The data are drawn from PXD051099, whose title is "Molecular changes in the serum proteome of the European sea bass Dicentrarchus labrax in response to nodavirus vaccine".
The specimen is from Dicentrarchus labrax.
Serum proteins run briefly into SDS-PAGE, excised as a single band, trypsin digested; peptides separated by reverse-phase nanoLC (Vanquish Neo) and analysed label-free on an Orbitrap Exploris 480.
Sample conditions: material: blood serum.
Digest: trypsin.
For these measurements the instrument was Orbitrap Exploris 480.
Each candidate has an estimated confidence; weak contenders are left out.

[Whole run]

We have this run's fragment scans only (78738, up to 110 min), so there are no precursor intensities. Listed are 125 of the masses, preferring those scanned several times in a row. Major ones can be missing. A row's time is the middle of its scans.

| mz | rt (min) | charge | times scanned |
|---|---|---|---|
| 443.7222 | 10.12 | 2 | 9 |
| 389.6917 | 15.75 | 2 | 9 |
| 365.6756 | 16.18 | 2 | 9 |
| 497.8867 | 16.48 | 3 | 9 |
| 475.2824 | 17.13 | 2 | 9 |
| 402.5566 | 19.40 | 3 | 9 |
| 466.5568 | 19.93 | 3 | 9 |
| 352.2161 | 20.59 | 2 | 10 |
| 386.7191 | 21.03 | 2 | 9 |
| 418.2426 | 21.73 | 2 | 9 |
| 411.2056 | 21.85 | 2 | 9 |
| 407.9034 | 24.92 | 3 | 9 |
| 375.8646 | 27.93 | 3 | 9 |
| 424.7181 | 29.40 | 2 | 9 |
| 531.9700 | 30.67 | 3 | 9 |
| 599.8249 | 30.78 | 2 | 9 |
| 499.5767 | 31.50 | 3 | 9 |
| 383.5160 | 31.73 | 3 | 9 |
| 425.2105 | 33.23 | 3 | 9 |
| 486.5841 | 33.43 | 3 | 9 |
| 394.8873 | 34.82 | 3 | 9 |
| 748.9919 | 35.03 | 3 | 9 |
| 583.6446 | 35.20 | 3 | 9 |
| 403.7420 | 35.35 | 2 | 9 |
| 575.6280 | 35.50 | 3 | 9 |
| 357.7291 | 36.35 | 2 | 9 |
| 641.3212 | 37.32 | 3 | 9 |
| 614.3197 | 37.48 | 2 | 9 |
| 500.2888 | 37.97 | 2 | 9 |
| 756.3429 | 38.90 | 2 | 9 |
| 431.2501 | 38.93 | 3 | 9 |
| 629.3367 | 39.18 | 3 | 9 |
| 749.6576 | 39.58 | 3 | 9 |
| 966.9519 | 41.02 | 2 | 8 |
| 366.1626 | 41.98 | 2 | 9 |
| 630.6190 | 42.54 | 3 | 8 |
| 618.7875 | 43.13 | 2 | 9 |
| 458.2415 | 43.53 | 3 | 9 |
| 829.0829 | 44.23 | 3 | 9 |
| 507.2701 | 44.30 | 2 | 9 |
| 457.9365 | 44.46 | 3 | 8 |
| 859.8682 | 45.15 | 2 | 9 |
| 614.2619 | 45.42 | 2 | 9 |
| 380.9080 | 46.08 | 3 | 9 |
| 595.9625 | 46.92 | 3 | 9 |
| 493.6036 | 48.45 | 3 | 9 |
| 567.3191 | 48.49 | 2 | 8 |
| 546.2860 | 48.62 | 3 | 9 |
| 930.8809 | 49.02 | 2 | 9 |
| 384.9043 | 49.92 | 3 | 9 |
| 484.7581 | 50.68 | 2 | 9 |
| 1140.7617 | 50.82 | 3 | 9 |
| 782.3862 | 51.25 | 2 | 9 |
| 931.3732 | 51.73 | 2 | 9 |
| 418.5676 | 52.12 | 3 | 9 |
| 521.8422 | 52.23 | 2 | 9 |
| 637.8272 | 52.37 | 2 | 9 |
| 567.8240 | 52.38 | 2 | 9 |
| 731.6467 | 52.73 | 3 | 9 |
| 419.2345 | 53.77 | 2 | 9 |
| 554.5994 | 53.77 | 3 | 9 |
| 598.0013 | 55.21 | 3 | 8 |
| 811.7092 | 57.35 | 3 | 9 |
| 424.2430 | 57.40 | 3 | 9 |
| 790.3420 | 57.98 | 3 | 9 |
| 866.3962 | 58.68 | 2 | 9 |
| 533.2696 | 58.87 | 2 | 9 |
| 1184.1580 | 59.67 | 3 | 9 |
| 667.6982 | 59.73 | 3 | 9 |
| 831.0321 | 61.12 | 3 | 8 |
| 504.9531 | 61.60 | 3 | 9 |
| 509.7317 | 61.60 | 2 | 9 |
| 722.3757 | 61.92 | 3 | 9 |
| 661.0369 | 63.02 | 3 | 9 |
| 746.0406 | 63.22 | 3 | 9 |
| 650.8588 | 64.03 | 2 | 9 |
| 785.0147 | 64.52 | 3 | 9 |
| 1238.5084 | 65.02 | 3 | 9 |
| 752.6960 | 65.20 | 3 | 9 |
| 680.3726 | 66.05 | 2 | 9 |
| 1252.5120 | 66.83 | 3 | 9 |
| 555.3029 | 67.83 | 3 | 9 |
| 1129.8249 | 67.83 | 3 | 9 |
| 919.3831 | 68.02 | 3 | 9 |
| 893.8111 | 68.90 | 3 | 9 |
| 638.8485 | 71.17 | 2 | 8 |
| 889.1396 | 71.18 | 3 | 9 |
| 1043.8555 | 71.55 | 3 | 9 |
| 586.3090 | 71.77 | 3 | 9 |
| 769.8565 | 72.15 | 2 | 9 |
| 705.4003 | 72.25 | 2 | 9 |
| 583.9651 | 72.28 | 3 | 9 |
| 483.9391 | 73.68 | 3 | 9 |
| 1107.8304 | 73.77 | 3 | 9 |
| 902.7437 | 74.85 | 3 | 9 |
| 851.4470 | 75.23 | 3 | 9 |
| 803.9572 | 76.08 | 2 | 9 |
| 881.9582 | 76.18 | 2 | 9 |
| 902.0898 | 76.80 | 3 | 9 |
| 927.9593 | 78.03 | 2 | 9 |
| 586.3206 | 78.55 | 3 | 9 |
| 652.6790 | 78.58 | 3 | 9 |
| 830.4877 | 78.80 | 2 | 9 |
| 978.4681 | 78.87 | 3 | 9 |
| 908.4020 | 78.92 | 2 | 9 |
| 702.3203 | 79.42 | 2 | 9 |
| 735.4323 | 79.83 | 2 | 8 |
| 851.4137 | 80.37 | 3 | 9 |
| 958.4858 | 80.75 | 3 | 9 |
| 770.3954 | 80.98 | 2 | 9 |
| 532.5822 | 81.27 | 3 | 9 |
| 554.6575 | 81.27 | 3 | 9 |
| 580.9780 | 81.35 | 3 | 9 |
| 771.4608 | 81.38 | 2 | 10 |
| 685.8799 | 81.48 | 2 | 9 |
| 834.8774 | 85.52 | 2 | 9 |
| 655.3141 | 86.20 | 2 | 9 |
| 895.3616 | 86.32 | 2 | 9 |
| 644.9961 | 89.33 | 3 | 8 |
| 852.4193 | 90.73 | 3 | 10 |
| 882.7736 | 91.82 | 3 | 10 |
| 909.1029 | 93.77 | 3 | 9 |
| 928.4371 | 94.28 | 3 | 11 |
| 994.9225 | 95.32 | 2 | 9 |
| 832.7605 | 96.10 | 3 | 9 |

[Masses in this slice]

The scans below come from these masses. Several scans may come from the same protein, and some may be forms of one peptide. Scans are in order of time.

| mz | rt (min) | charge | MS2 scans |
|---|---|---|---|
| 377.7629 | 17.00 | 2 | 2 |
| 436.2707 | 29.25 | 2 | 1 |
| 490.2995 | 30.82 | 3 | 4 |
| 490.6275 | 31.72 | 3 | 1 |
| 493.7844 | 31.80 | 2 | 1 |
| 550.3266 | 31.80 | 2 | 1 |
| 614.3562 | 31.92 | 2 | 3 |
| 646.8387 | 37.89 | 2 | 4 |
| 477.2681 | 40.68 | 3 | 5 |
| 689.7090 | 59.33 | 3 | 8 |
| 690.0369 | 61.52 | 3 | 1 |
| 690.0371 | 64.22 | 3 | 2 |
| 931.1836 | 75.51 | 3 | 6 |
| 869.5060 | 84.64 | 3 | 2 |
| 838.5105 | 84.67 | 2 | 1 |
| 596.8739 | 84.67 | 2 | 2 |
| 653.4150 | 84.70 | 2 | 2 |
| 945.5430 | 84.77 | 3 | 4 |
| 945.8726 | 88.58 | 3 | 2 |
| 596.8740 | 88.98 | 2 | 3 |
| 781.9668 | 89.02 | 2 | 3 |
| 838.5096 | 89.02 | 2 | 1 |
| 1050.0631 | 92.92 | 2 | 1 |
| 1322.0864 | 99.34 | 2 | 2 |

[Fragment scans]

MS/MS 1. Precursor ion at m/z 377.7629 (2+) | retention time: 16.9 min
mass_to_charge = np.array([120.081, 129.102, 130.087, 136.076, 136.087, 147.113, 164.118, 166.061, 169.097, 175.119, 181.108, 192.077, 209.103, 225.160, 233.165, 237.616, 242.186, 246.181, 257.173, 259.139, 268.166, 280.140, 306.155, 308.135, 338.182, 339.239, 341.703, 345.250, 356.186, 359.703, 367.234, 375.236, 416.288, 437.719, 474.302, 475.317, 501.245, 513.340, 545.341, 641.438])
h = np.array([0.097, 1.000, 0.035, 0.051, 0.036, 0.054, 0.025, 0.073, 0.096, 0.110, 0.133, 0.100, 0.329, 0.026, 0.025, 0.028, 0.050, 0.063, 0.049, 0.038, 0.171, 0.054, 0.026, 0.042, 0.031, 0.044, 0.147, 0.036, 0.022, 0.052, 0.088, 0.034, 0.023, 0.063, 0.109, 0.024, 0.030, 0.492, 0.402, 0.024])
Best candidate: LKPAVVK
How sure: firm
From: Alpha-2-macroglobulin (LOC127362165, A0A8P4G730)
Interpreted peaks:
- y1-H2O, 129.102
- y1-NH3, 130.087
- y1, 147.113
- b2-NH3, 225.160
- b2, 242.186
- y2, 246.181
- y5++, 257.173
- PAV internal, 268.166
- b3, 339.239
- y3, 345.250
- PAVV internal, 367.234
- y4, 416.288
- y5, 513.340
- y6, 641.438

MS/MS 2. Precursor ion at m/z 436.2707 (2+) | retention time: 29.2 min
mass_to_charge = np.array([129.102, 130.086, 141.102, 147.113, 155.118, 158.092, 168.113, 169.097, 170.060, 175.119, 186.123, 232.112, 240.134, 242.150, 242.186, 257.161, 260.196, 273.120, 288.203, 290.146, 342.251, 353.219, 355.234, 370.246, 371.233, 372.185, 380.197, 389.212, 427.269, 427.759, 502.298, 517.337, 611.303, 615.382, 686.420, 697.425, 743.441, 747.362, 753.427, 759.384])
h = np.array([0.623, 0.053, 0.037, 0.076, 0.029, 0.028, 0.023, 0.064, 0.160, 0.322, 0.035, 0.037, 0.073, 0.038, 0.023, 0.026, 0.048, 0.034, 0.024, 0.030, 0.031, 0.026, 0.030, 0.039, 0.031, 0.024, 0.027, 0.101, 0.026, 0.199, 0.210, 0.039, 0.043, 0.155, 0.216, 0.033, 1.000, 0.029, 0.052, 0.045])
Best candidate: KGALLVDR
How sure: firm
From: Alpha-2-macroglobulin (LOC127362165, A0A8P4G730)
Interpreted peaks:
- y1-NH3, 158.092
- b2-H2O, 168.113
- b2-NH3, 169.097
- y1, 175.119
- b2, 186.123
- b3-NH3, 240.134
- GAL internal, 242.150
- b3, 257.161
- y2-NH3, 273.120
- y2, 290.146
- a4, 342.251
- b4-NH3, 353.219
- GALL internal, 355.234
- b4, 370.246
- y3-NH3, 372.185
- y3, 389.212
- precursor-H2O++, 427.269
- precursor-NH3++, 427.759
- y4, 502.298
- y5, 615.382
- y6, 686.420
- b7, 697.425
- y7, 743.441

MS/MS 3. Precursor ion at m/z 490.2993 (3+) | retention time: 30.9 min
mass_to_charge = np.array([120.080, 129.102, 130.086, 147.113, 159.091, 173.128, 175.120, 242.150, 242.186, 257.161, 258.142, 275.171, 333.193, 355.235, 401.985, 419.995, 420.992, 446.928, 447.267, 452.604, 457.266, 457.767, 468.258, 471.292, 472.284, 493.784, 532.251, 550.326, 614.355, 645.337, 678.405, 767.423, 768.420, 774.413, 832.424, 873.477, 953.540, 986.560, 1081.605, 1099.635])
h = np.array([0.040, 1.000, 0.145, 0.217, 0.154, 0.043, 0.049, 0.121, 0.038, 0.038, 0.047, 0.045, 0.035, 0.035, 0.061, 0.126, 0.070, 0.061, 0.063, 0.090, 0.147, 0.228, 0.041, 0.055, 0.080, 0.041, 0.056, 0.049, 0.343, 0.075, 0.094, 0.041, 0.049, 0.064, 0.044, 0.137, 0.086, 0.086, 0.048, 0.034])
Best candidate: LKGALLVDRVEQK
How sure: firm
From: Alpha-2-macroglobulin (LOC127362165, A0A8P4G730)
Interpreted peaks:
- y1-H2O, 129.102
- y1-NH3, 130.086
- y1, 147.113
- GAL internal, 242.150
- b2, 242.186
- y2-H2O, 257.161
- y2-NH3, 258.142
- y2, 275.171
- GALL internal, 355.235
- y12+++, 452.604
- y8++, 493.784
- y9++, 550.326
- y11++, 614.355
- y12++, 678.405
- y6, 774.413
- y7, 873.477
- y8, 986.560
- y9, 1099.635

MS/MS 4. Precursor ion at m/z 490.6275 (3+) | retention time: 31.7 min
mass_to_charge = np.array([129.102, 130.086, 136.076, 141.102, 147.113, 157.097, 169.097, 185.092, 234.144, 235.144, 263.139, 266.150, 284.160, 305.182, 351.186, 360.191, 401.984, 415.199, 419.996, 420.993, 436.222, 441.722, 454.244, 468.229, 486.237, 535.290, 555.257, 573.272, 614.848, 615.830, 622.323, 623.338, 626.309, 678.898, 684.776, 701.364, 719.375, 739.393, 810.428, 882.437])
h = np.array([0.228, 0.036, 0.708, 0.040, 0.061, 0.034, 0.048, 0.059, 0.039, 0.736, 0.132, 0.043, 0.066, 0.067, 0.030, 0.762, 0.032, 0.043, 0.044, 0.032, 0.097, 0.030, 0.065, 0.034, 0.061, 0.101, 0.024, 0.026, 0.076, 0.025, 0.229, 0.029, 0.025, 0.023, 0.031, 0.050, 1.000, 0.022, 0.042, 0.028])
Against scan 3, this peptide measures about 0.98 Da heavier. Recurring here: scan 3's y1. Moved by the same mass, divided by the ion's charge: scan 3's y11++ to 614.848, y12++ to 678.898.
Best candidate: LKGALLVDRVEQ(+0.98)K
How sure: tentative
From: Alpha-2-macroglobulin (LOC127362165, A0A8P4G730), if the peptide is right
Interpreted peaks:
- y1-H2O, 129.102
- y1-NH3, 130.086
- b3-H2O++, 141.102
- y1, 147.113
- y11++, 614.848
- y12++, 678.898

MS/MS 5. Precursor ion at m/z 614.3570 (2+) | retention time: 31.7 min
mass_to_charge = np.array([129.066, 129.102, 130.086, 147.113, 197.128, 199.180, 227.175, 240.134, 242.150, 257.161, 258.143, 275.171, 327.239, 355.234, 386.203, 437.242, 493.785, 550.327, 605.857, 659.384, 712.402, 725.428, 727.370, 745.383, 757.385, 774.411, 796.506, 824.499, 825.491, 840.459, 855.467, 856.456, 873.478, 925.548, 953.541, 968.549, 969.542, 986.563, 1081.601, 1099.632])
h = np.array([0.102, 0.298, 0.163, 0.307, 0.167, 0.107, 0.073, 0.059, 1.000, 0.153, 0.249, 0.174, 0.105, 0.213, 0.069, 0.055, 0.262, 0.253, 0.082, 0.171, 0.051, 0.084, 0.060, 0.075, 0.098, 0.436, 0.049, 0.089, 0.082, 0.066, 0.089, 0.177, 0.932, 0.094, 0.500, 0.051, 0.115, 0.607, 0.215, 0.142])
Against scan 3, the neutral mass is about 241.18 Da lighter. Shared peaks include scan 3's y1, y2, y6, y7, y8, y8++ and y9++.
Best candidate: GALLVDRVEQK
How sure: firm
From: Alpha-2-macroglobulin (LOC127362165, A0A8P4G730)
Interpreted peaks:
- b2, 129.066
- y1-H2O, 129.102
- y1-NH3, 130.086
- y1, 147.113
- LL-CO internal, 199.180
- LL internal, 227.175
- b3, 242.150
- y2-H2O, 257.161
- y2-NH3, 258.143
- y2, 275.171
- a4, 327.239
- b4, 355.234
- y3-H2O, 386.203
- y7++, 437.242
- y8++, 493.785
- y9++, 550.327
- y5, 659.384
- b7, 725.428
- y6-NH3, 757.385
- y6, 774.411
- a8, 796.506
- b8, 824.499
- y7-H2O, 855.467
- y7-NH3, 856.456
- y7, 873.478
- a9, 925.548
- b9, 953.541
- y8-H2O, 968.549
- y8-NH3, 969.542
- y8, 986.563
- b10, 1081.601

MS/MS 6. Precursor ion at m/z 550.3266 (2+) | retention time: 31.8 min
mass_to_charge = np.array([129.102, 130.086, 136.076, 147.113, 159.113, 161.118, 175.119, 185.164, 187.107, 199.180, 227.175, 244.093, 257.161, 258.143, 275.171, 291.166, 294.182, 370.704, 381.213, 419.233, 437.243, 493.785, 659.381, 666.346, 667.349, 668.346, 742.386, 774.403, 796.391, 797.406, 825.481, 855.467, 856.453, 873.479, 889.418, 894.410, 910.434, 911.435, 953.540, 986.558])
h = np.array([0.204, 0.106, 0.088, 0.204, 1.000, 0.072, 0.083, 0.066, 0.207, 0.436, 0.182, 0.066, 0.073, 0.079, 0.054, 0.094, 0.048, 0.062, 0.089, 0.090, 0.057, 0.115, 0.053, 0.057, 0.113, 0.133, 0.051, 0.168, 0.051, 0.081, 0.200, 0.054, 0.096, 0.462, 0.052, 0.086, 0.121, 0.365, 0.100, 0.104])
Against scan 5, this peptide measures about 128.06 Da lighter. Recurring here: scan 5's y1, y2, y5, y6, y7, y7++, y8 and y8++. Moved by the same mass: that scan's b4 to 227.175 (b2 here), b9 to 825.481 (b7 here), b10 to 953.540 (b8 here).
Best candidate: LLVDRVEQK
How sure: firm
From: Alpha-2-macroglobulin (LOC127362165, A0A8P4G730)
Interpreted peaks:
- y1-H2O, 129.102
- y1-NH3, 130.086
- y1, 147.113
- a2, 199.180
- b2, 227.175
- y2-H2O, 257.161
- y2-NH3, 258.143
- y2, 275.171
- y7++, 437.243
- y8++, 493.785
- y5, 659.381
- y6, 774.403
- b7, 825.481
- y7-H2O, 855.467
- y7-NH3, 856.453
- y7, 873.479
- b8, 953.540
- y8, 986.558

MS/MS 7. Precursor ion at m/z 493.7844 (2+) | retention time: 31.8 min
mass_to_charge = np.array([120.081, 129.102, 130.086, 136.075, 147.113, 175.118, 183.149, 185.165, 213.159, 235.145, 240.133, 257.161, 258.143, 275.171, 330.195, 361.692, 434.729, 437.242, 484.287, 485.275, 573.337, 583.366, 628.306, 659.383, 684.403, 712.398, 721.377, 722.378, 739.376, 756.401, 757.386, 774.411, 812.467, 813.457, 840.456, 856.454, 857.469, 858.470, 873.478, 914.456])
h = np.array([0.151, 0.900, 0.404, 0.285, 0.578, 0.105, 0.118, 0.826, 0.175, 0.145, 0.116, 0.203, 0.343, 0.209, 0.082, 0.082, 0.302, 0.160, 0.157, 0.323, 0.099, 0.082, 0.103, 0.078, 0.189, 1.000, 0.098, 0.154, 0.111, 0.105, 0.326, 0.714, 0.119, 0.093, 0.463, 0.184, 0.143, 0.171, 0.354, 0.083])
Relative to scan 6, the neutral mass is about 113.08 Da lighter. Shared peaks include scan 6's y1, y2, y5, y6, y7 and y7++. Shifted by that mass: scan 6's b7 to 712.398 (b6 here), b8 to 840.456 (b7 here).
Best candidate: LVDRVEQK
How sure: firm
From: Alpha-2-macroglobulin (LOC127362165, A0A8P4G730)
Interpreted peaks:
- y1-H2O, 129.102
- y1-NH3, 130.086
- y1, 147.113
- a2, 185.165
- b2, 213.159
- y2-H2O, 257.161
- y2-NH3, 258.143
- y2, 275.171
- y5++, 330.195
- y7++, 437.242
- b4, 484.287
- precursor-NH3++, 485.275
- y5, 659.383
- a6, 684.403
- b6, 712.398
- y6-H2O, 756.401
- y6-NH3, 757.386
- y6, 774.411
- a7, 812.467
- b7, 840.456
- y7-NH3, 856.454
- y7, 873.478

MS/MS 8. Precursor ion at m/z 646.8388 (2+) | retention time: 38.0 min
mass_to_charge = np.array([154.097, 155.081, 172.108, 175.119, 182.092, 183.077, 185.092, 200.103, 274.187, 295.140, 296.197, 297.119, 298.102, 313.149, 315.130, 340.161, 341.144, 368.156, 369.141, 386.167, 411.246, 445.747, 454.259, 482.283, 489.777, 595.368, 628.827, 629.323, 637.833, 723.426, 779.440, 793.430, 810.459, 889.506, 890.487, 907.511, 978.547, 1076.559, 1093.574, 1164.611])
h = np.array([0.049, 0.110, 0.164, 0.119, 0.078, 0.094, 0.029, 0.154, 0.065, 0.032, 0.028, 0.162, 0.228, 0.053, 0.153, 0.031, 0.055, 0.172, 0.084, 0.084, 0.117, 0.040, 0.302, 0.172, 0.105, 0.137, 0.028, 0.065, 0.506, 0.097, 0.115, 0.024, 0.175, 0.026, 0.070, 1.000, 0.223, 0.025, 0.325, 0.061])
Best candidate: GAADRVKESFGR
How sure: tentative
From: Zgc:65997 (zgc:65997, A0A8P4KI41), if the peptide is right
Interpreted peaks:
- a3, 172.108
- y1, 175.119
- b3-H2O, 182.092
- b3, 200.103
- b4-H2O, 297.119
- b4, 315.130
- y8++, 489.777
- precursor-H2O++, 637.833
- y8, 978.547
- y9, 1093.574
- y10, 1164.611

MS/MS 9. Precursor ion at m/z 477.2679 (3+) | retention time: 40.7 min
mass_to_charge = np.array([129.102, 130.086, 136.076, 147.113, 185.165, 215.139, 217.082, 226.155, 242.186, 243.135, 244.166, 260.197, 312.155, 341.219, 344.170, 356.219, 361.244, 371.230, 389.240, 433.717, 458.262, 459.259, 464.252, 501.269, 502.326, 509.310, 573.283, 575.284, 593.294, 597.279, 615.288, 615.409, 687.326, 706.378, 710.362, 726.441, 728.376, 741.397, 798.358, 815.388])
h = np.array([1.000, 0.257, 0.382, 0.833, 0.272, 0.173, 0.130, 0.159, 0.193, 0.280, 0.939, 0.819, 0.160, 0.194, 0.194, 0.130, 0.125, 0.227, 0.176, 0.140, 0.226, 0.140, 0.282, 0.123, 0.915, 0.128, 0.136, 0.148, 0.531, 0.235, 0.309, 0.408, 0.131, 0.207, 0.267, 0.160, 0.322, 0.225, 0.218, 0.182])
Best candidate: LKESDNQILELK
How sure: fair
Interpreted peaks:
- y1-H2O, 129.102
- y1-NH3, 130.086
- y1, 147.113
- LE-CO internal, 215.139
- ES internal, 217.082
- b2, 242.186
- LE internal, 243.135
- y2, 260.197
- b6++, 344.170
- ILE internal, 356.219
- b3, 371.230
- y3, 389.240
- b4, 458.262
- y4, 502.326
- b5, 573.283
- y5, 615.409
- b6, 687.326
- y6-NH3, 726.441
- b7-NH3, 798.358
- b7, 815.388

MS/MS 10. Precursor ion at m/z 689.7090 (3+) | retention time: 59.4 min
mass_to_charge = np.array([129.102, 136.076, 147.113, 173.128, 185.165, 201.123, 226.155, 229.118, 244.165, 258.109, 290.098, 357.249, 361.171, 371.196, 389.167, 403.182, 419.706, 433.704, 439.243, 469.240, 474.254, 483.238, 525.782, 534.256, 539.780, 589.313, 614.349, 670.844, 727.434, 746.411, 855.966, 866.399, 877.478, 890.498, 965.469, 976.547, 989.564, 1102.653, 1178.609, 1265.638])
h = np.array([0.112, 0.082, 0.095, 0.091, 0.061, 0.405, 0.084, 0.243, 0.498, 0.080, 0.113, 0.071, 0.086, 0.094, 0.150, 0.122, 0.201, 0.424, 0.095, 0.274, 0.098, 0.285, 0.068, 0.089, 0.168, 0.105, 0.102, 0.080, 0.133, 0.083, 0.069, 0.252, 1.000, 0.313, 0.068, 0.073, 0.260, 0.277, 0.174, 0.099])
Best candidate: VEQKEDHVLVYIQELPK
How sure: firm
From: Alpha-2-macroglobulin (LOC127362165, A0A8P4G730)
Interpreted peaks:
- y1-H2O, 129.102
- Imm-Y, 136.076
- y1, 147.113
- a2, 201.123
- y2-H2O, 226.155
- b2, 229.118
- y2, 244.165
- EQ internal, 258.109
- y3, 357.249
- b7++, 433.704
- b8++, 483.238
- YIQE internal, 534.256
- b9++, 539.780
- b10++, 589.313
- y5, 614.349
- b11++, 670.844
- y6, 727.434
- b7, 866.399
- y7, 890.498
- b8, 965.469
- y8, 989.564
- y9, 1102.653
Likely also present: ISSDVPYVETLR (2+), giving b4 403.182, y7 877.478, y8 976.547, y10 1178.609, y11 1265.638

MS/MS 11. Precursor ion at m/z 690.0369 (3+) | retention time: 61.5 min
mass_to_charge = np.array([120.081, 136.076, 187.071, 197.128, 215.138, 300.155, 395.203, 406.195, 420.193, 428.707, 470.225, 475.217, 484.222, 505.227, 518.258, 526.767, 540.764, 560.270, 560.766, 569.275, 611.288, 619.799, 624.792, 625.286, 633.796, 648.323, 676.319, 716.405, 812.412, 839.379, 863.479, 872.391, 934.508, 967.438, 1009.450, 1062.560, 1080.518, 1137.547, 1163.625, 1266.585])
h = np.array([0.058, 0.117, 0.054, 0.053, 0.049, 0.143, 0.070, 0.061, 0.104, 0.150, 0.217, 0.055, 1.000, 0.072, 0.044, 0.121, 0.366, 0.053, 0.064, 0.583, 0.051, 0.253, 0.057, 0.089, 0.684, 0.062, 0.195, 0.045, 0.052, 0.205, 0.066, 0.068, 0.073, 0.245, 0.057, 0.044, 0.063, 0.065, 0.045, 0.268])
Best candidate: unidentified

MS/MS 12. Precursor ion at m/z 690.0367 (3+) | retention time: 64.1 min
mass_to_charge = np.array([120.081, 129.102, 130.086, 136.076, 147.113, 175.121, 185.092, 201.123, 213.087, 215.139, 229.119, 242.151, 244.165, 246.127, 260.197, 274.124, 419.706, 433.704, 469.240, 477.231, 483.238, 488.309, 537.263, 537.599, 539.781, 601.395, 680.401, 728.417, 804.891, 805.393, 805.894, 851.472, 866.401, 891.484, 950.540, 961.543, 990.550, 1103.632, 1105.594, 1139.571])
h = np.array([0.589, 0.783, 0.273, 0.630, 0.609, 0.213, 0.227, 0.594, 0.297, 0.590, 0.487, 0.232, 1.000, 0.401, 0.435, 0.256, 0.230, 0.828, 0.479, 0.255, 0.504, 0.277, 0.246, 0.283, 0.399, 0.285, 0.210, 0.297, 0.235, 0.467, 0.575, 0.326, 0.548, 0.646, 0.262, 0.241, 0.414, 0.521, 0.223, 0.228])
Compared with scan 10, the neutral mass is about 0.98 Da heavier. Shared peaks include scan 10's b2, b7, b7++, b8++, b9++, y1 and y2. Moved by the same mass: that scan's y6 to 728.417, y7 to 891.484, y8 to 990.550, y9 to 1103.632.
Best candidate: VEQKEDHVLVYIQ(+0.98)ELPK
How sure: good
From: Alpha-2-macroglobulin (LOC127362165, A0A8P4G730)
Interpreted peaks:
- y1-H2O, 129.102
- y1-NH3, 130.086
- Imm-Y, 136.076
- y1, 147.113
- a2, 201.123
- b2, 229.119
- y2, 244.165
- b7++, 433.704
- b8++, 483.238
- b9++, 539.781
- y6, 728.417
- b7, 866.401
- y7, 891.484
- y8, 990.550
- y9, 1103.632

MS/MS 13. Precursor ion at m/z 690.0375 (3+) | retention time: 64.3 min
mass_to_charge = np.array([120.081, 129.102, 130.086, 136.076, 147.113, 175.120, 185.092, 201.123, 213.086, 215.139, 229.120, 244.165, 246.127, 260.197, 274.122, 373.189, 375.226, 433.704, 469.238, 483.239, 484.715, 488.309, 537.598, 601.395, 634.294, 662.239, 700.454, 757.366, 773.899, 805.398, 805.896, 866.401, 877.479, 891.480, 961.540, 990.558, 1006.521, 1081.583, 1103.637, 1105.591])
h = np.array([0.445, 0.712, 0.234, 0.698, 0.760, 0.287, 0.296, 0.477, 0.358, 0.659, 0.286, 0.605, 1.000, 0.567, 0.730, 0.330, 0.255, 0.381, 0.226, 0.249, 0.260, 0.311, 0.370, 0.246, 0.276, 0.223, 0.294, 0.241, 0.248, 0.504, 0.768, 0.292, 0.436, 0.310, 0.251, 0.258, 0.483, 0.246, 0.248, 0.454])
The same precursor as scan 12 and at about the same time. Recurring here: scan 12's b7, b7++, b8++, y1, y2, y7, y8 and y9.
Best candidate: VEQKEDHVLVYIQ(+0.98)ELPK
How sure: good
From: Alpha-2-macroglobulin (LOC127362165, A0A8P4G730)
Interpreted peaks:
- y1-H2O, 129.102
- y1-NH3, 130.086
- Imm-Y, 136.076
- y1, 147.113
- a2, 201.123
- b2, 229.120
- y2, 244.165
- b7++, 433.704
- b8++, 483.239
- b7, 866.401
- y7, 891.480
- y8, 990.558
- y9, 1103.637

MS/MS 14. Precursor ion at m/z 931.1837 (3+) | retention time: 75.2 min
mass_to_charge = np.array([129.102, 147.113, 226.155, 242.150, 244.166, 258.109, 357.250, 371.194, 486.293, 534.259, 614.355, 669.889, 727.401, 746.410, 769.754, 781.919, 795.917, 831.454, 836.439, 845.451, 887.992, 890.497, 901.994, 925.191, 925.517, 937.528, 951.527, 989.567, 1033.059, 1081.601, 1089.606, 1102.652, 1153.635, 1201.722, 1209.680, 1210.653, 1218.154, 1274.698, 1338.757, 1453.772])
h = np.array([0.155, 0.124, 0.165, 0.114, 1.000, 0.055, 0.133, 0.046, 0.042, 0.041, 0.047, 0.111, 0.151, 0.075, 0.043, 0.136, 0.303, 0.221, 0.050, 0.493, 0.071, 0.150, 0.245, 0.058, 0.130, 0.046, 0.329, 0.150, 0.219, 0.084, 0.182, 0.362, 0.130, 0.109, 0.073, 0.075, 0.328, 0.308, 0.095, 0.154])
Relative to scan 10, the neutral mass is about 724.42 Da heavier. Shared peaks include that scan's y1, y2, y3, y5, y7, y8 and y9. Shifted by that mass, divided by the ion's charge: that scan's b7++ to 795.917 (b14++ here), b8++ to 845.451 (b15++ here), b9++ to 901.994 (b16++ here), b10++ to 951.527 (b17++ here), b11++ to 1033.059 (b18++ here).
Best candidate: GALLVDRVEQKEDHVLVYIQELPK
How sure: firm
From: Alpha-2-macroglobulin (LOC127362165, A0A8P4G730)
Interpreted peaks:
- y1-H2O, 129.102
- y1, 147.113
- y2-H2O, 226.155
- b3, 242.150
- y2, 244.166
- EQ internal, 258.109
- y3, 357.250
- IQE internal, 371.194
- y4, 486.293
- YIQE internal, 534.259
- y5, 614.355
- y11++, 669.889
- y12++, 727.401
- b14++, 795.917
- b15-H2O++, 836.439
- b15++, 845.451
- y7, 890.497
- b16++, 901.994
- precursor-H2O+++, 925.191
- precursor-NH3+++, 925.517
- b17++, 951.527
- y8, 989.567
- b18++, 1033.059
- b10, 1081.601
- b19++, 1089.606
- y9, 1102.652
- b20++, 1153.635
- y10, 1201.722
- y20-NH3++, 1210.653
- b21++, 1218.154
- b22++, 1274.698
- b13, 1453.772

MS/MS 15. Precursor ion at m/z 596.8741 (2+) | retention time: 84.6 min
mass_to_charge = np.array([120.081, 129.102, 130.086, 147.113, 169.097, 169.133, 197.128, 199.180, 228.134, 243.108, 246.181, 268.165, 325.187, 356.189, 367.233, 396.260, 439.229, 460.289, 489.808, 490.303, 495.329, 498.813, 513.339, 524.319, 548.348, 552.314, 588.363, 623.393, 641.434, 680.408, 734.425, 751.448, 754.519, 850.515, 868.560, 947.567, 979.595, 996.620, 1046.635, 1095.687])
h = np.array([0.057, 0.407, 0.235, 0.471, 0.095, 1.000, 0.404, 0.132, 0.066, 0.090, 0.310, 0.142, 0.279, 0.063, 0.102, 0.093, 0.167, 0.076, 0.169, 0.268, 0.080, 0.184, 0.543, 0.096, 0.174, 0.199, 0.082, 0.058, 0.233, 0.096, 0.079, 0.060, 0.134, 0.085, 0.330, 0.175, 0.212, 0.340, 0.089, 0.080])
Against scan 1, this peptide measures about 438.22 Da heavier. Recurring here: scan 1's y1, y2, y5 and y6. Moved by the same mass: that scan's b2 to 680.408 (b6 here).
Best candidate: PVQNLKPAVVK
How sure: firm
From: Alpha-2-macroglobulin (LOC127362165, A0A8P4G730)
Interpreted peaks:
- y1-H2O, 129.102
- y1-NH3, 130.086
- y1, 147.113
- PA internal, 169.097
- a2, 169.133
- b2, 197.128
- VQ internal, 228.134
- QN internal, 243.108
- y2, 246.181
- PAV internal, 268.165
- b3, 325.187
- PAVV internal, 367.233
- KPAV internal, 396.260
- b4, 439.229
- y9-NH3++, 490.303
- y9++, 498.813
- y5, 513.339
- a5, 524.319
- y10++, 548.348
- b5, 552.314
- precursor-NH3++, 588.363
- y6, 641.434
- b6, 680.408
- y7, 754.519
- y8, 868.560
- b9, 947.567
- y9-NH3, 979.595
- y9, 996.620
- b10, 1046.635
- y10, 1095.687

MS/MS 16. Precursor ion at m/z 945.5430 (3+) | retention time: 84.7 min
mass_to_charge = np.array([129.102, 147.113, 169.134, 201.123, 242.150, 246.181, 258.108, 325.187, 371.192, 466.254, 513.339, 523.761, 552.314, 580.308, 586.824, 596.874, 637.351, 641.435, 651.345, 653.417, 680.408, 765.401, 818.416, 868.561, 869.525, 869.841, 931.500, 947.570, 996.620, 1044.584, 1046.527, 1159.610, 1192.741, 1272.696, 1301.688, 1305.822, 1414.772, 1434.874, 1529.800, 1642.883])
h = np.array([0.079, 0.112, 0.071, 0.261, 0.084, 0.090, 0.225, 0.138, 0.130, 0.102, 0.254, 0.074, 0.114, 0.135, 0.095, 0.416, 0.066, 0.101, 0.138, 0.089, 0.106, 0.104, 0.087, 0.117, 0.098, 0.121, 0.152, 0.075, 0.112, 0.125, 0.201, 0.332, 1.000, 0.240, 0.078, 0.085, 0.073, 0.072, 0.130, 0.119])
Relative to scan 15, this peptide measures about 1641.87 Da heavier. The peaks in common include that scan's y1, y2, y5, y6, y8 and y9.
Best candidate: DIPINHNLELIQELPVQNLKPAVVK
How sure: firm
From: Alpha-2-macroglobulin (LOC127362165, A0A8P4G730)
Interpreted peaks:
- y1-H2O, 129.102
- y1, 147.113
- a2, 201.123
- IQ internal, 242.150
- y2, 246.181
- QE internal, 258.108
- PIN internal, 325.187
- IQE internal, 371.192
- y5, 513.339
- PVQNL internal, 552.314
- b10++, 580.308
- y11++, 596.874
- y6, 641.435
- y12++, 653.417
- PVQNLK internal, 680.408
- b13++, 765.401
- y8, 868.561
- y9, 996.620
- b9, 1046.527
- b10, 1159.610
- y11, 1192.741
- b11, 1272.696
- y12, 1305.822
- y13, 1434.874
- b13, 1529.800
- b14, 1642.883

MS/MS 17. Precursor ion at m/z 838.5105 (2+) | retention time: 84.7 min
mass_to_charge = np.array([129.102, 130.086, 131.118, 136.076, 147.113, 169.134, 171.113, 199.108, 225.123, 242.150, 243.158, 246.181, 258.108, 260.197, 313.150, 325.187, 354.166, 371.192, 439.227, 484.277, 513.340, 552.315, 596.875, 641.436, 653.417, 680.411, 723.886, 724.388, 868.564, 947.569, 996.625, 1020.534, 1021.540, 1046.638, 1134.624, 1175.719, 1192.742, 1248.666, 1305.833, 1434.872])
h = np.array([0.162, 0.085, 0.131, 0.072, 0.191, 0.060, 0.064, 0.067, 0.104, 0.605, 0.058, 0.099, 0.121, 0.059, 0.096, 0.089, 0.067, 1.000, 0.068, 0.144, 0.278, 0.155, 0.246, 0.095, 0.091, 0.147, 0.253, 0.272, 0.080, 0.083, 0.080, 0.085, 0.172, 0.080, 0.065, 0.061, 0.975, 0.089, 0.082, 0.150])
Against scan 15, the neutral mass is about 483.27 Da heavier. Shared peaks include that scan's y1, y2, y5, y6, y8 and y9.
Best candidate: IQELPVQNLKPAVVK
How sure: firm
From: Alpha-2-macroglobulin (LOC127362165, A0A8P4G730)
Interpreted peaks:
- y1-H2O, 129.102
- y1-NH3, 130.086
- y1, 147.113
- AV internal, 171.113
- b2-NH3, 225.123
- b2, 242.150
- y2, 246.181
- QE internal, 258.108
- PVQ internal, 325.187
- b3-NH3, 354.166
- b3, 371.192
- b4, 484.277
- y5, 513.340
- PVQNL internal, 552.315
- y11++, 596.875
- y6, 641.436
- y12++, 653.417
- PVQNLK internal, 680.411
- y8, 868.564
- y9, 996.625
- y11-NH3, 1175.719
- y11, 1192.742
- y12, 1305.833
- y13, 1434.872

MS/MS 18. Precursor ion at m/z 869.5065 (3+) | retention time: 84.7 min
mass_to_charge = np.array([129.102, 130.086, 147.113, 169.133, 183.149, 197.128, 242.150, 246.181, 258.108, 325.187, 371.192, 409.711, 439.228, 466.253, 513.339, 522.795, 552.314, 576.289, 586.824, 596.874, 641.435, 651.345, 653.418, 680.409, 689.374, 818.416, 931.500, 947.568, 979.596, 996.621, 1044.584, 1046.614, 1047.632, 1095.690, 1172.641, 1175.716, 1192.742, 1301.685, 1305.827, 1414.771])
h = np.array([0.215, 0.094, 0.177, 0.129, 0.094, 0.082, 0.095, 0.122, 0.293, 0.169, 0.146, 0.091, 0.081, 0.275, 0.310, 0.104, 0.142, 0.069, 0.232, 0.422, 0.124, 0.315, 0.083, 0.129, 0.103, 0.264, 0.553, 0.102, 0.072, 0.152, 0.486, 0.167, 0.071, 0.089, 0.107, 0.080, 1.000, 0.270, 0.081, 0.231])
Compared with scan 16, this peptide measures about 228.11 Da lighter. Shared peaks include scan 16's y2, y5, y6, y9, y11, y11++, y12 and y12++. Shifted by that mass, divided by the ion's charge: scan 16's b9 to 818.416 (b7 here), b10 to 931.500 (b8 here), b10++ to 466.253 (b8++ here), b11 to 1044.584 (b9 here), b13 to 1301.685 (b11 here).
Best candidate: PINHNLELIQELPVQNLKPAVVK
How sure: firm
From: Alpha-2-macroglobulin (LOC127362165, A0A8P4G730)
Interpreted peaks:
- y1-H2O, 129.102
- y1-NH3, 130.086
- y1, 147.113
- PV-CO internal, 169.133
- a2, 183.149
- PV internal, 197.128
- IQ internal, 242.150
- y2, 246.181
- QE internal, 258.108
- b3, 325.187
- IQE internal, 371.192
- b7++, 409.711
- PVQN internal, 439.228
- b8++, 466.253
- y5, 513.339
- b9++, 522.795
- PVQNL internal, 552.314
- b5, 576.289
- b10++, 586.824
- y11++, 596.874
- y6, 641.435
- b11++, 651.345
- y12++, 653.418
- PVQNLK internal, 680.409
- b6, 689.374
- b7, 818.416
- b8, 931.500
- y9-NH3, 979.596
- y9, 996.621
- b9, 1044.584
- y10, 1095.690
- b10, 1172.641
- y11-NH3, 1175.716
- y11, 1192.742
- b11, 1301.685
- y12, 1305.827
- b12, 1414.771

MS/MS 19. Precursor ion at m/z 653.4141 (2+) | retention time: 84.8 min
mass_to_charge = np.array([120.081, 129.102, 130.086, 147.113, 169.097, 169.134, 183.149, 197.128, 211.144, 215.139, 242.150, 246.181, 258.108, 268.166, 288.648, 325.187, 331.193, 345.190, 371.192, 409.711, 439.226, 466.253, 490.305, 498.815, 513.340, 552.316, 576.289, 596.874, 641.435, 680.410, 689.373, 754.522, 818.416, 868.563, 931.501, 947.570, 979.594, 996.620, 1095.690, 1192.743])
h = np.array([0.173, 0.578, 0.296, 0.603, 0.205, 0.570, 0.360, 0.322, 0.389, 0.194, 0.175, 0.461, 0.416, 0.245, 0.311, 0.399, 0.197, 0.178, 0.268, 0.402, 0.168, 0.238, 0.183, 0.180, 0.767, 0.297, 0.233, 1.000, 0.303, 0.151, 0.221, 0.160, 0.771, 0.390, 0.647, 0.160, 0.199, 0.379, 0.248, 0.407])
Against scan 15, the neutral mass is about 113.08 Da heavier. The peaks in common include scan 15's y2, y5, y6, y7, y8, y9, y9++ and y10. Moved by the same mass: that scan's b4 to 552.316 (b5 here).
Best candidate: LPVQNLKPAVVK
How sure: firm
From: Alpha-2-macroglobulin (LOC127362165, A0A8P4G730)
Interpreted peaks:
- y1-H2O, 129.102
- y1-NH3, 130.086
- y1, 147.113
- PA internal, 169.097
- PV-CO internal, 169.134
- a2, 183.149
- PV internal, 197.128
- b2, 211.144
- y2, 246.181
- PAV internal, 268.166
- PVQ internal, 325.187
- y9-NH3++, 490.305
- y9++, 498.815
- y5, 513.340
- b5, 552.316
- y11++, 596.874
- y6, 641.435
- PVQNLK internal, 680.410
- y7, 754.522
- y8, 868.563
- y9-NH3, 979.594
- y9, 996.620
- y10, 1095.690
- y11, 1192.743

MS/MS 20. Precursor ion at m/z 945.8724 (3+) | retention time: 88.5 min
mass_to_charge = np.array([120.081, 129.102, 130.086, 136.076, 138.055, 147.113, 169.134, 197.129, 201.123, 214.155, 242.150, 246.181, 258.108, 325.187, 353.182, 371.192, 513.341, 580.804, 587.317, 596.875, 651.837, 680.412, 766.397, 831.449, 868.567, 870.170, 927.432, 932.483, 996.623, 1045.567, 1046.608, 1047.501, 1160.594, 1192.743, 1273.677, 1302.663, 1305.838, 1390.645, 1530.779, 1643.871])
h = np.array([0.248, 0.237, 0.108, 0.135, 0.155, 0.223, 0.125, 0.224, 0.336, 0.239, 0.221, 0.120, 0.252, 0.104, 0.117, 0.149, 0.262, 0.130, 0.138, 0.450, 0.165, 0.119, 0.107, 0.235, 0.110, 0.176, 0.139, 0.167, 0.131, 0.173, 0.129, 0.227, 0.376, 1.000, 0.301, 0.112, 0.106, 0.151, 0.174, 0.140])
Best candidate: DIPIN(+0.98)HNLELIQELPVQNLKPAVVK
How sure: tentative
Also possible: DIPINHN(+0.98)LELIQELPVQNLKPAVVK (tentative)
These differ only in where the modification sits.
From: Alpha-2-macroglobulin (LOC127362165, A0A8P4G730)
Interpreted peaks for the first candidate:
- y1-H2O, 129.102
- y1-NH3, 130.086
- y1, 147.113
- PV-CO internal, 169.134
- PV internal, 197.129
- a2, 201.123
- IQ-CO internal, 214.155
- IQ internal, 242.150
- y2, 246.181
- QE internal, 258.108
- PVQ internal, 325.187
- IQE-H2O internal, 353.182
- IQE internal, 371.192
- y5, 513.341
- b10++, 580.804
- y11++, 596.875
- PVQNLK internal, 680.412
- y8, 868.567
- y9, 996.623
- b9, 1047.501
- b10, 1160.594
- y11, 1192.743
- b11, 1273.677
- y12, 1305.838
- b13, 1530.779
- b14, 1643.871

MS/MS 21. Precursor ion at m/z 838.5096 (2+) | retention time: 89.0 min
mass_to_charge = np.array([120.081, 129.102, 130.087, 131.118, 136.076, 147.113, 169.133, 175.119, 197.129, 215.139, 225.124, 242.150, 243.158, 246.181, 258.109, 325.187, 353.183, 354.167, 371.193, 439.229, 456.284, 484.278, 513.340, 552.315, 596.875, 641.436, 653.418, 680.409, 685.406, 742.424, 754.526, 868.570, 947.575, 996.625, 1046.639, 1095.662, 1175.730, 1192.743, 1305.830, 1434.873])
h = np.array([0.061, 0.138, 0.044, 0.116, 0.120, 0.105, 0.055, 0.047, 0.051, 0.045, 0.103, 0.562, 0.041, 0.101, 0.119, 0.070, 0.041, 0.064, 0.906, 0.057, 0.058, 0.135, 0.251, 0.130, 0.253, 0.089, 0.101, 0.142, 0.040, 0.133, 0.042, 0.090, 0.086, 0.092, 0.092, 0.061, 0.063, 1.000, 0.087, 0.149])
The same precursor as scan 17, but 4 min later. Recurring here: that scan's y6, y8, y9, y11, y11++, y12, y12++ and y13.
Best candidate: IQELPVQNLKPAVVK
How sure: firm
From: Alpha-2-macroglobulin (LOC127362165, A0A8P4G730)
Interpreted peaks:
- y1-H2O, 129.102
- y1-NH3, 130.087
- y1, 147.113
- PV-CO internal, 169.133
- PV internal, 197.129
- b2-NH3, 225.124
- b2, 242.150
- y2, 246.181
- QE internal, 258.109
- PVQ internal, 325.187
- b3-H2O, 353.183
- b3-NH3, 354.167
- b3, 371.193
- PVQN internal, 439.229
- a4, 456.284
- b4, 484.278
- y5, 513.340
- PVQNL internal, 552.315
- y11++, 596.875
- y6, 641.436
- y12++, 653.418
- PVQNLK internal, 680.409
- y7, 754.526
- y8, 868.570
- y9, 996.625
- y11, 1192.743
- y12, 1305.830
- y13, 1434.873

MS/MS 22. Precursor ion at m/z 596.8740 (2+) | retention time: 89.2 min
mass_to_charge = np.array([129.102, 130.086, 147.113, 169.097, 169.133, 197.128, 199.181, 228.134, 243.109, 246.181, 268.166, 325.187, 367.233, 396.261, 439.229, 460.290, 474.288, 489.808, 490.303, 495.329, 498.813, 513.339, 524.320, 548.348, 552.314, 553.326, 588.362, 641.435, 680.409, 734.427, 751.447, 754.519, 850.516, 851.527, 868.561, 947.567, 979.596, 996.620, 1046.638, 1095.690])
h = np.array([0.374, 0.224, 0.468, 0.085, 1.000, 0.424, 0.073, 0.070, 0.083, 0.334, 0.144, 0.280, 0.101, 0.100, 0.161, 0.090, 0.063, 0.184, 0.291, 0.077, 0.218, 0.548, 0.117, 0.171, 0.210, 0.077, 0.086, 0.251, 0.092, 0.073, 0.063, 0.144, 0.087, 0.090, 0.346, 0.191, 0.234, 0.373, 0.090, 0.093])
The same precursor as scan 15, but 5 min later. The peaks in common include scan 15's y5, y6, y7, y8, y9, y9++, y10 and y10++.
Best candidate: PVQNLKPAVVK
How sure: firm
From: Alpha-2-macroglobulin (LOC127362165, A0A8P4G730)
Interpreted peaks:
- y1-H2O, 129.102
- y1-NH3, 130.086
- y1, 147.113
- PA internal, 169.097
- a2, 169.133
- b2, 197.128
- VQ internal, 228.134
- QN internal, 243.109
- y2, 246.181
- PAV internal, 268.166
- b3, 325.187
- PAVV internal, 367.233
- KPAV internal, 396.261
- b4, 439.229
- b9++, 474.288
- y9-NH3++, 490.303
- y9++, 498.813
- y5, 513.339
- a5, 524.320
- y10++, 548.348
- b5, 552.314
- precursor-NH3++, 588.362
- y6, 641.435
- b6, 680.409
- y7, 754.519
- y8-NH3, 851.527
- y8, 868.561
- b9, 947.567
- y9-NH3, 979.596
- y9, 996.620
- b10, 1046.638
- y10, 1095.690

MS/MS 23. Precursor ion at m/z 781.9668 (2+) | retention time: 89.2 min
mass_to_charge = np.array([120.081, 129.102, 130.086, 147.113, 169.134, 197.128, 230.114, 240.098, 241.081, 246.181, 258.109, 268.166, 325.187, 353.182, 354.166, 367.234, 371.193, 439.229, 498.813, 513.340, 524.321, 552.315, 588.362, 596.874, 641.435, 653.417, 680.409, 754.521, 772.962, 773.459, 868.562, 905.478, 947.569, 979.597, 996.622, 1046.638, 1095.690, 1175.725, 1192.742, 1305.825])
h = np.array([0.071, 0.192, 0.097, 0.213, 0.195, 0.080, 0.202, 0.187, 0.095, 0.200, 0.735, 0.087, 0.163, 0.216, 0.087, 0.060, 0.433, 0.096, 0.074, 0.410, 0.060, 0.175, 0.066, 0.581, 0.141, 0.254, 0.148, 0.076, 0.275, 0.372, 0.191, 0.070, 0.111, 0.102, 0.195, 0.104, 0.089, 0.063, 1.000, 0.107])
Compared with scan 21, the neutral mass is about 113.09 Da lighter. Recurring here: scan 21's y6, y7, y8, y9, y11, y11++, y12 and y12++. Moved by the same mass: scan 21's b3 to 258.109 (b2 here), b4 to 371.193 (b3 here).
Best candidate: QELPVQNLKPAVVK
How sure: firm
From: Alpha-2-macroglobulin (LOC127362165, A0A8P4G730)
Interpreted peaks:
- y1-H2O, 129.102
- y1-NH3, 130.086
- y1, 147.113
- PV-CO internal, 169.134
- PV internal, 197.128
- a2, 230.114
- b2-H2O, 240.098
- b2-NH3, 241.081
- y2, 246.181
- b2, 258.109
- PAV internal, 268.166
- PVQ internal, 325.187
- b3-H2O, 353.182
- b3-NH3, 354.166
- PAVV internal, 367.234
- b3, 371.193
- PVQN internal, 439.229
- y9++, 498.813
- y5, 513.340
- PVQNL internal, 552.315
- y11-NH3++, 588.362
- y11++, 596.874
- y6, 641.435
- y12++, 653.417
- PVQNLK internal, 680.409
- y7, 754.521
- precursor-H2O++, 772.962
- precursor-NH3++, 773.459
- y8, 868.562
- b8-NH3, 905.478
- y9-NH3, 979.597
- y9, 996.622
- y10, 1095.690
- y11-NH3, 1175.725
- y11, 1192.742
- y12, 1305.825

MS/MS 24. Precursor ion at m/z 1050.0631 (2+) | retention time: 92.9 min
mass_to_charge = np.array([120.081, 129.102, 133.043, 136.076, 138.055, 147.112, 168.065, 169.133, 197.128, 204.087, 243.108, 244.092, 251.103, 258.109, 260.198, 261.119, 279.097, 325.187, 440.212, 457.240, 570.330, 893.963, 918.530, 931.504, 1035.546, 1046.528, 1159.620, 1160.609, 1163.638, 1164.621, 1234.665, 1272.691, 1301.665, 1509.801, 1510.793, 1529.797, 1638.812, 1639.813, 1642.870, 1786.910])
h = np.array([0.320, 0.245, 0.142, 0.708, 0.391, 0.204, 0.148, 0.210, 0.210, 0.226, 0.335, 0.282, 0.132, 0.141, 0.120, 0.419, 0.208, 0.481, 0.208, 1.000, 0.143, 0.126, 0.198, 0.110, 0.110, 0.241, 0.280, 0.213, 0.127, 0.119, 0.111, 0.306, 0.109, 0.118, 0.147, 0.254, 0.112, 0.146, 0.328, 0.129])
Compared with scan 16, this peptide measures about 735.50 Da lighter. The peaks in common include that scan's b9, b10, b11, b13 and b14. Shifted by that mass: that scan's y9 to 261.119 (y2 here), y11 to 457.240 (y4 here), y12 to 570.330 (y5 here).
Best candidate: DIPINHNLELIQELPVQN
How sure: good
From: Alpha-2-macroglobulin (LOC127362165, A0A8P4G730)
Interpreted peaks:
- y2-H2O, 243.108
- y2-NH3, 244.092
- y2, 261.119
- PIN internal, 325.187
- y4-NH3, 440.212
- y4, 457.240
- y5, 570.330
- b9, 1046.528
- b10, 1159.620
- y10-H2O, 1164.621
- b11, 1272.691
- b13, 1529.797
- b14, 1642.870

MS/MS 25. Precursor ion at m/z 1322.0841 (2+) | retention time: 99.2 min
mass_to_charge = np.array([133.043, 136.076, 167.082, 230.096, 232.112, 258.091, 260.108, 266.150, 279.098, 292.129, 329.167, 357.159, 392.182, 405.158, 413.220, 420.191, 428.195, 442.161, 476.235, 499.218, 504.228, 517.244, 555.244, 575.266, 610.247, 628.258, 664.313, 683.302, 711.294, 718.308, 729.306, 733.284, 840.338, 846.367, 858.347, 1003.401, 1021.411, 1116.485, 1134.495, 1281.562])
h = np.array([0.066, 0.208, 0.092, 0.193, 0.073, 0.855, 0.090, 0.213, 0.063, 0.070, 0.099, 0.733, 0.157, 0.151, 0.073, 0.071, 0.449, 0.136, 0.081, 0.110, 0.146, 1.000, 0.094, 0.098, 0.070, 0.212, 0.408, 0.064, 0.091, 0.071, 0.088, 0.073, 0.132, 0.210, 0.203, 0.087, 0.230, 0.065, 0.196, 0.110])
Best candidate: IYDYYQPSDQAETEYIFPC(+57.02)VAA
How sure: good
From: Alpha-2-macroglobulin (LOC127362165, A0A8P4G730)
Interpreted peaks:
- Imm-C(cam), 133.043
- Imm-Y, 136.076
- PC(+57.02)V internal, 357.159
- b3, 392.182
- FPC(+57.02) internal, 405.158
- y4, 420.191
- PC(+57.02)VA internal, 428.195
- YDY internal, 442.161
- PSDQA internal, 499.218
- FPC(+57.02)V internal, 504.228
- y5, 517.244
- b4, 555.244
- PSDQAE internal, 628.258
- y6, 664.313
- b5, 718.308
- b6, 846.367

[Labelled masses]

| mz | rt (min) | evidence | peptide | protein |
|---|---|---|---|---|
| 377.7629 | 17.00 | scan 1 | LKPAVVK | Alpha-2-macroglobulin (A0A8P4G730) |
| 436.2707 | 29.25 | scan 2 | KGALLVDR | Alpha-2-macroglobulin (A0A8P4G730) |
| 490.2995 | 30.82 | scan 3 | LKGALLVDRVEQK | Alpha-2-macroglobulin (A0A8P4G730) |
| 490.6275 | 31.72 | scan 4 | LKGALLVDRVEQ(+0.98)K (uncertain) | Alpha-2-macroglobulin (A0A8P4G730), if the peptide is right |
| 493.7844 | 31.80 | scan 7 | LVDRVEQK | Alpha-2-macroglobulin (A0A8P4G730) |
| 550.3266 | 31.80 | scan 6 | LLVDRVEQK | Alpha-2-macroglobulin (A0A8P4G730) |
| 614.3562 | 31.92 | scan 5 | GALLVDRVEQK | Alpha-2-macroglobulin (A0A8P4G730) |
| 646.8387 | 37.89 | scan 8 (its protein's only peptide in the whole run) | GAADRVKESFGR (uncertain) | Zgc:65997 (A0A8P4KI41), if the peptide is right (rests on one peptide) |
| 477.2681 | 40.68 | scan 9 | LKESDNQILELK (uncertain) | - |
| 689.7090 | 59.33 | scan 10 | VEQKEDHVLVYIQELPK | Alpha-2-macroglobulin (A0A8P4G730) |
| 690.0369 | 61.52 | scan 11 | no label | - |
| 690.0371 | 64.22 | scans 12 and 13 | VEQKEDHVLVYIQ(+0.98)ELPK | Alpha-2-macroglobulin (A0A8P4G730) |
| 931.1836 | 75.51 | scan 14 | GALLVDRVEQKEDHVLVYIQELPK | Alpha-2-macroglobulin (A0A8P4G730) |
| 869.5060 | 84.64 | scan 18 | PINHNLELIQELPVQNLKPAVVK | Alpha-2-macroglobulin (A0A8P4G730) |
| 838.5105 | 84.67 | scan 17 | IQELPVQNLKPAVVK | Alpha-2-macroglobulin (A0A8P4G730) |
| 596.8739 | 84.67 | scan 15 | PVQNLKPAVVK | Alpha-2-macroglobulin (A0A8P4G730) |
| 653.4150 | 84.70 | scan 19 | LPVQNLKPAVVK | Alpha-2-macroglobulin (A0A8P4G730) |
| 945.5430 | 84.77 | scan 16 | DIPINHNLELIQELPVQNLKPAVVK | Alpha-2-macroglobulin (A0A8P4G730) |
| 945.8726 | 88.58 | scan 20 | DIPIN(+0.98)HNLELIQELPVQNLKPAVVK (site uncertain) | Alpha-2-macroglobulin (A0A8P4G730) |
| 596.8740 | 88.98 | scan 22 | PVQNLKPAVVK | Alpha-2-macroglobulin (A0A8P4G730) |
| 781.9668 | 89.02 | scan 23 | QELPVQNLKPAVVK | Alpha-2-macroglobulin (A0A8P4G730) |
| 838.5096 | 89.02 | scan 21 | IQELPVQNLKPAVVK | Alpha-2-macroglobulin (A0A8P4G730) |
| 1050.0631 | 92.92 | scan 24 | DIPINHNLELIQELPVQN | Alpha-2-macroglobulin (A0A8P4G730) |
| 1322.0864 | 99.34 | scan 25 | IYDYYQPSDQAETEYIFPC(+57.02)VAA | Alpha-2-macroglobulin (A0A8P4G730) |

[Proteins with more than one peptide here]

- Scans 1, 2, 3, 5, 6, 7, 10, 12, 13, 14, 15, 16, 17, 18, 19, 20, 21, 22, 23, 24 and 25: 16 peptides of Alpha-2-macroglobulin (LOC127362165, A0A8P4G730). These scans cover residues 1388-1460 of its 1460 residues. Scan 4 may belong here too.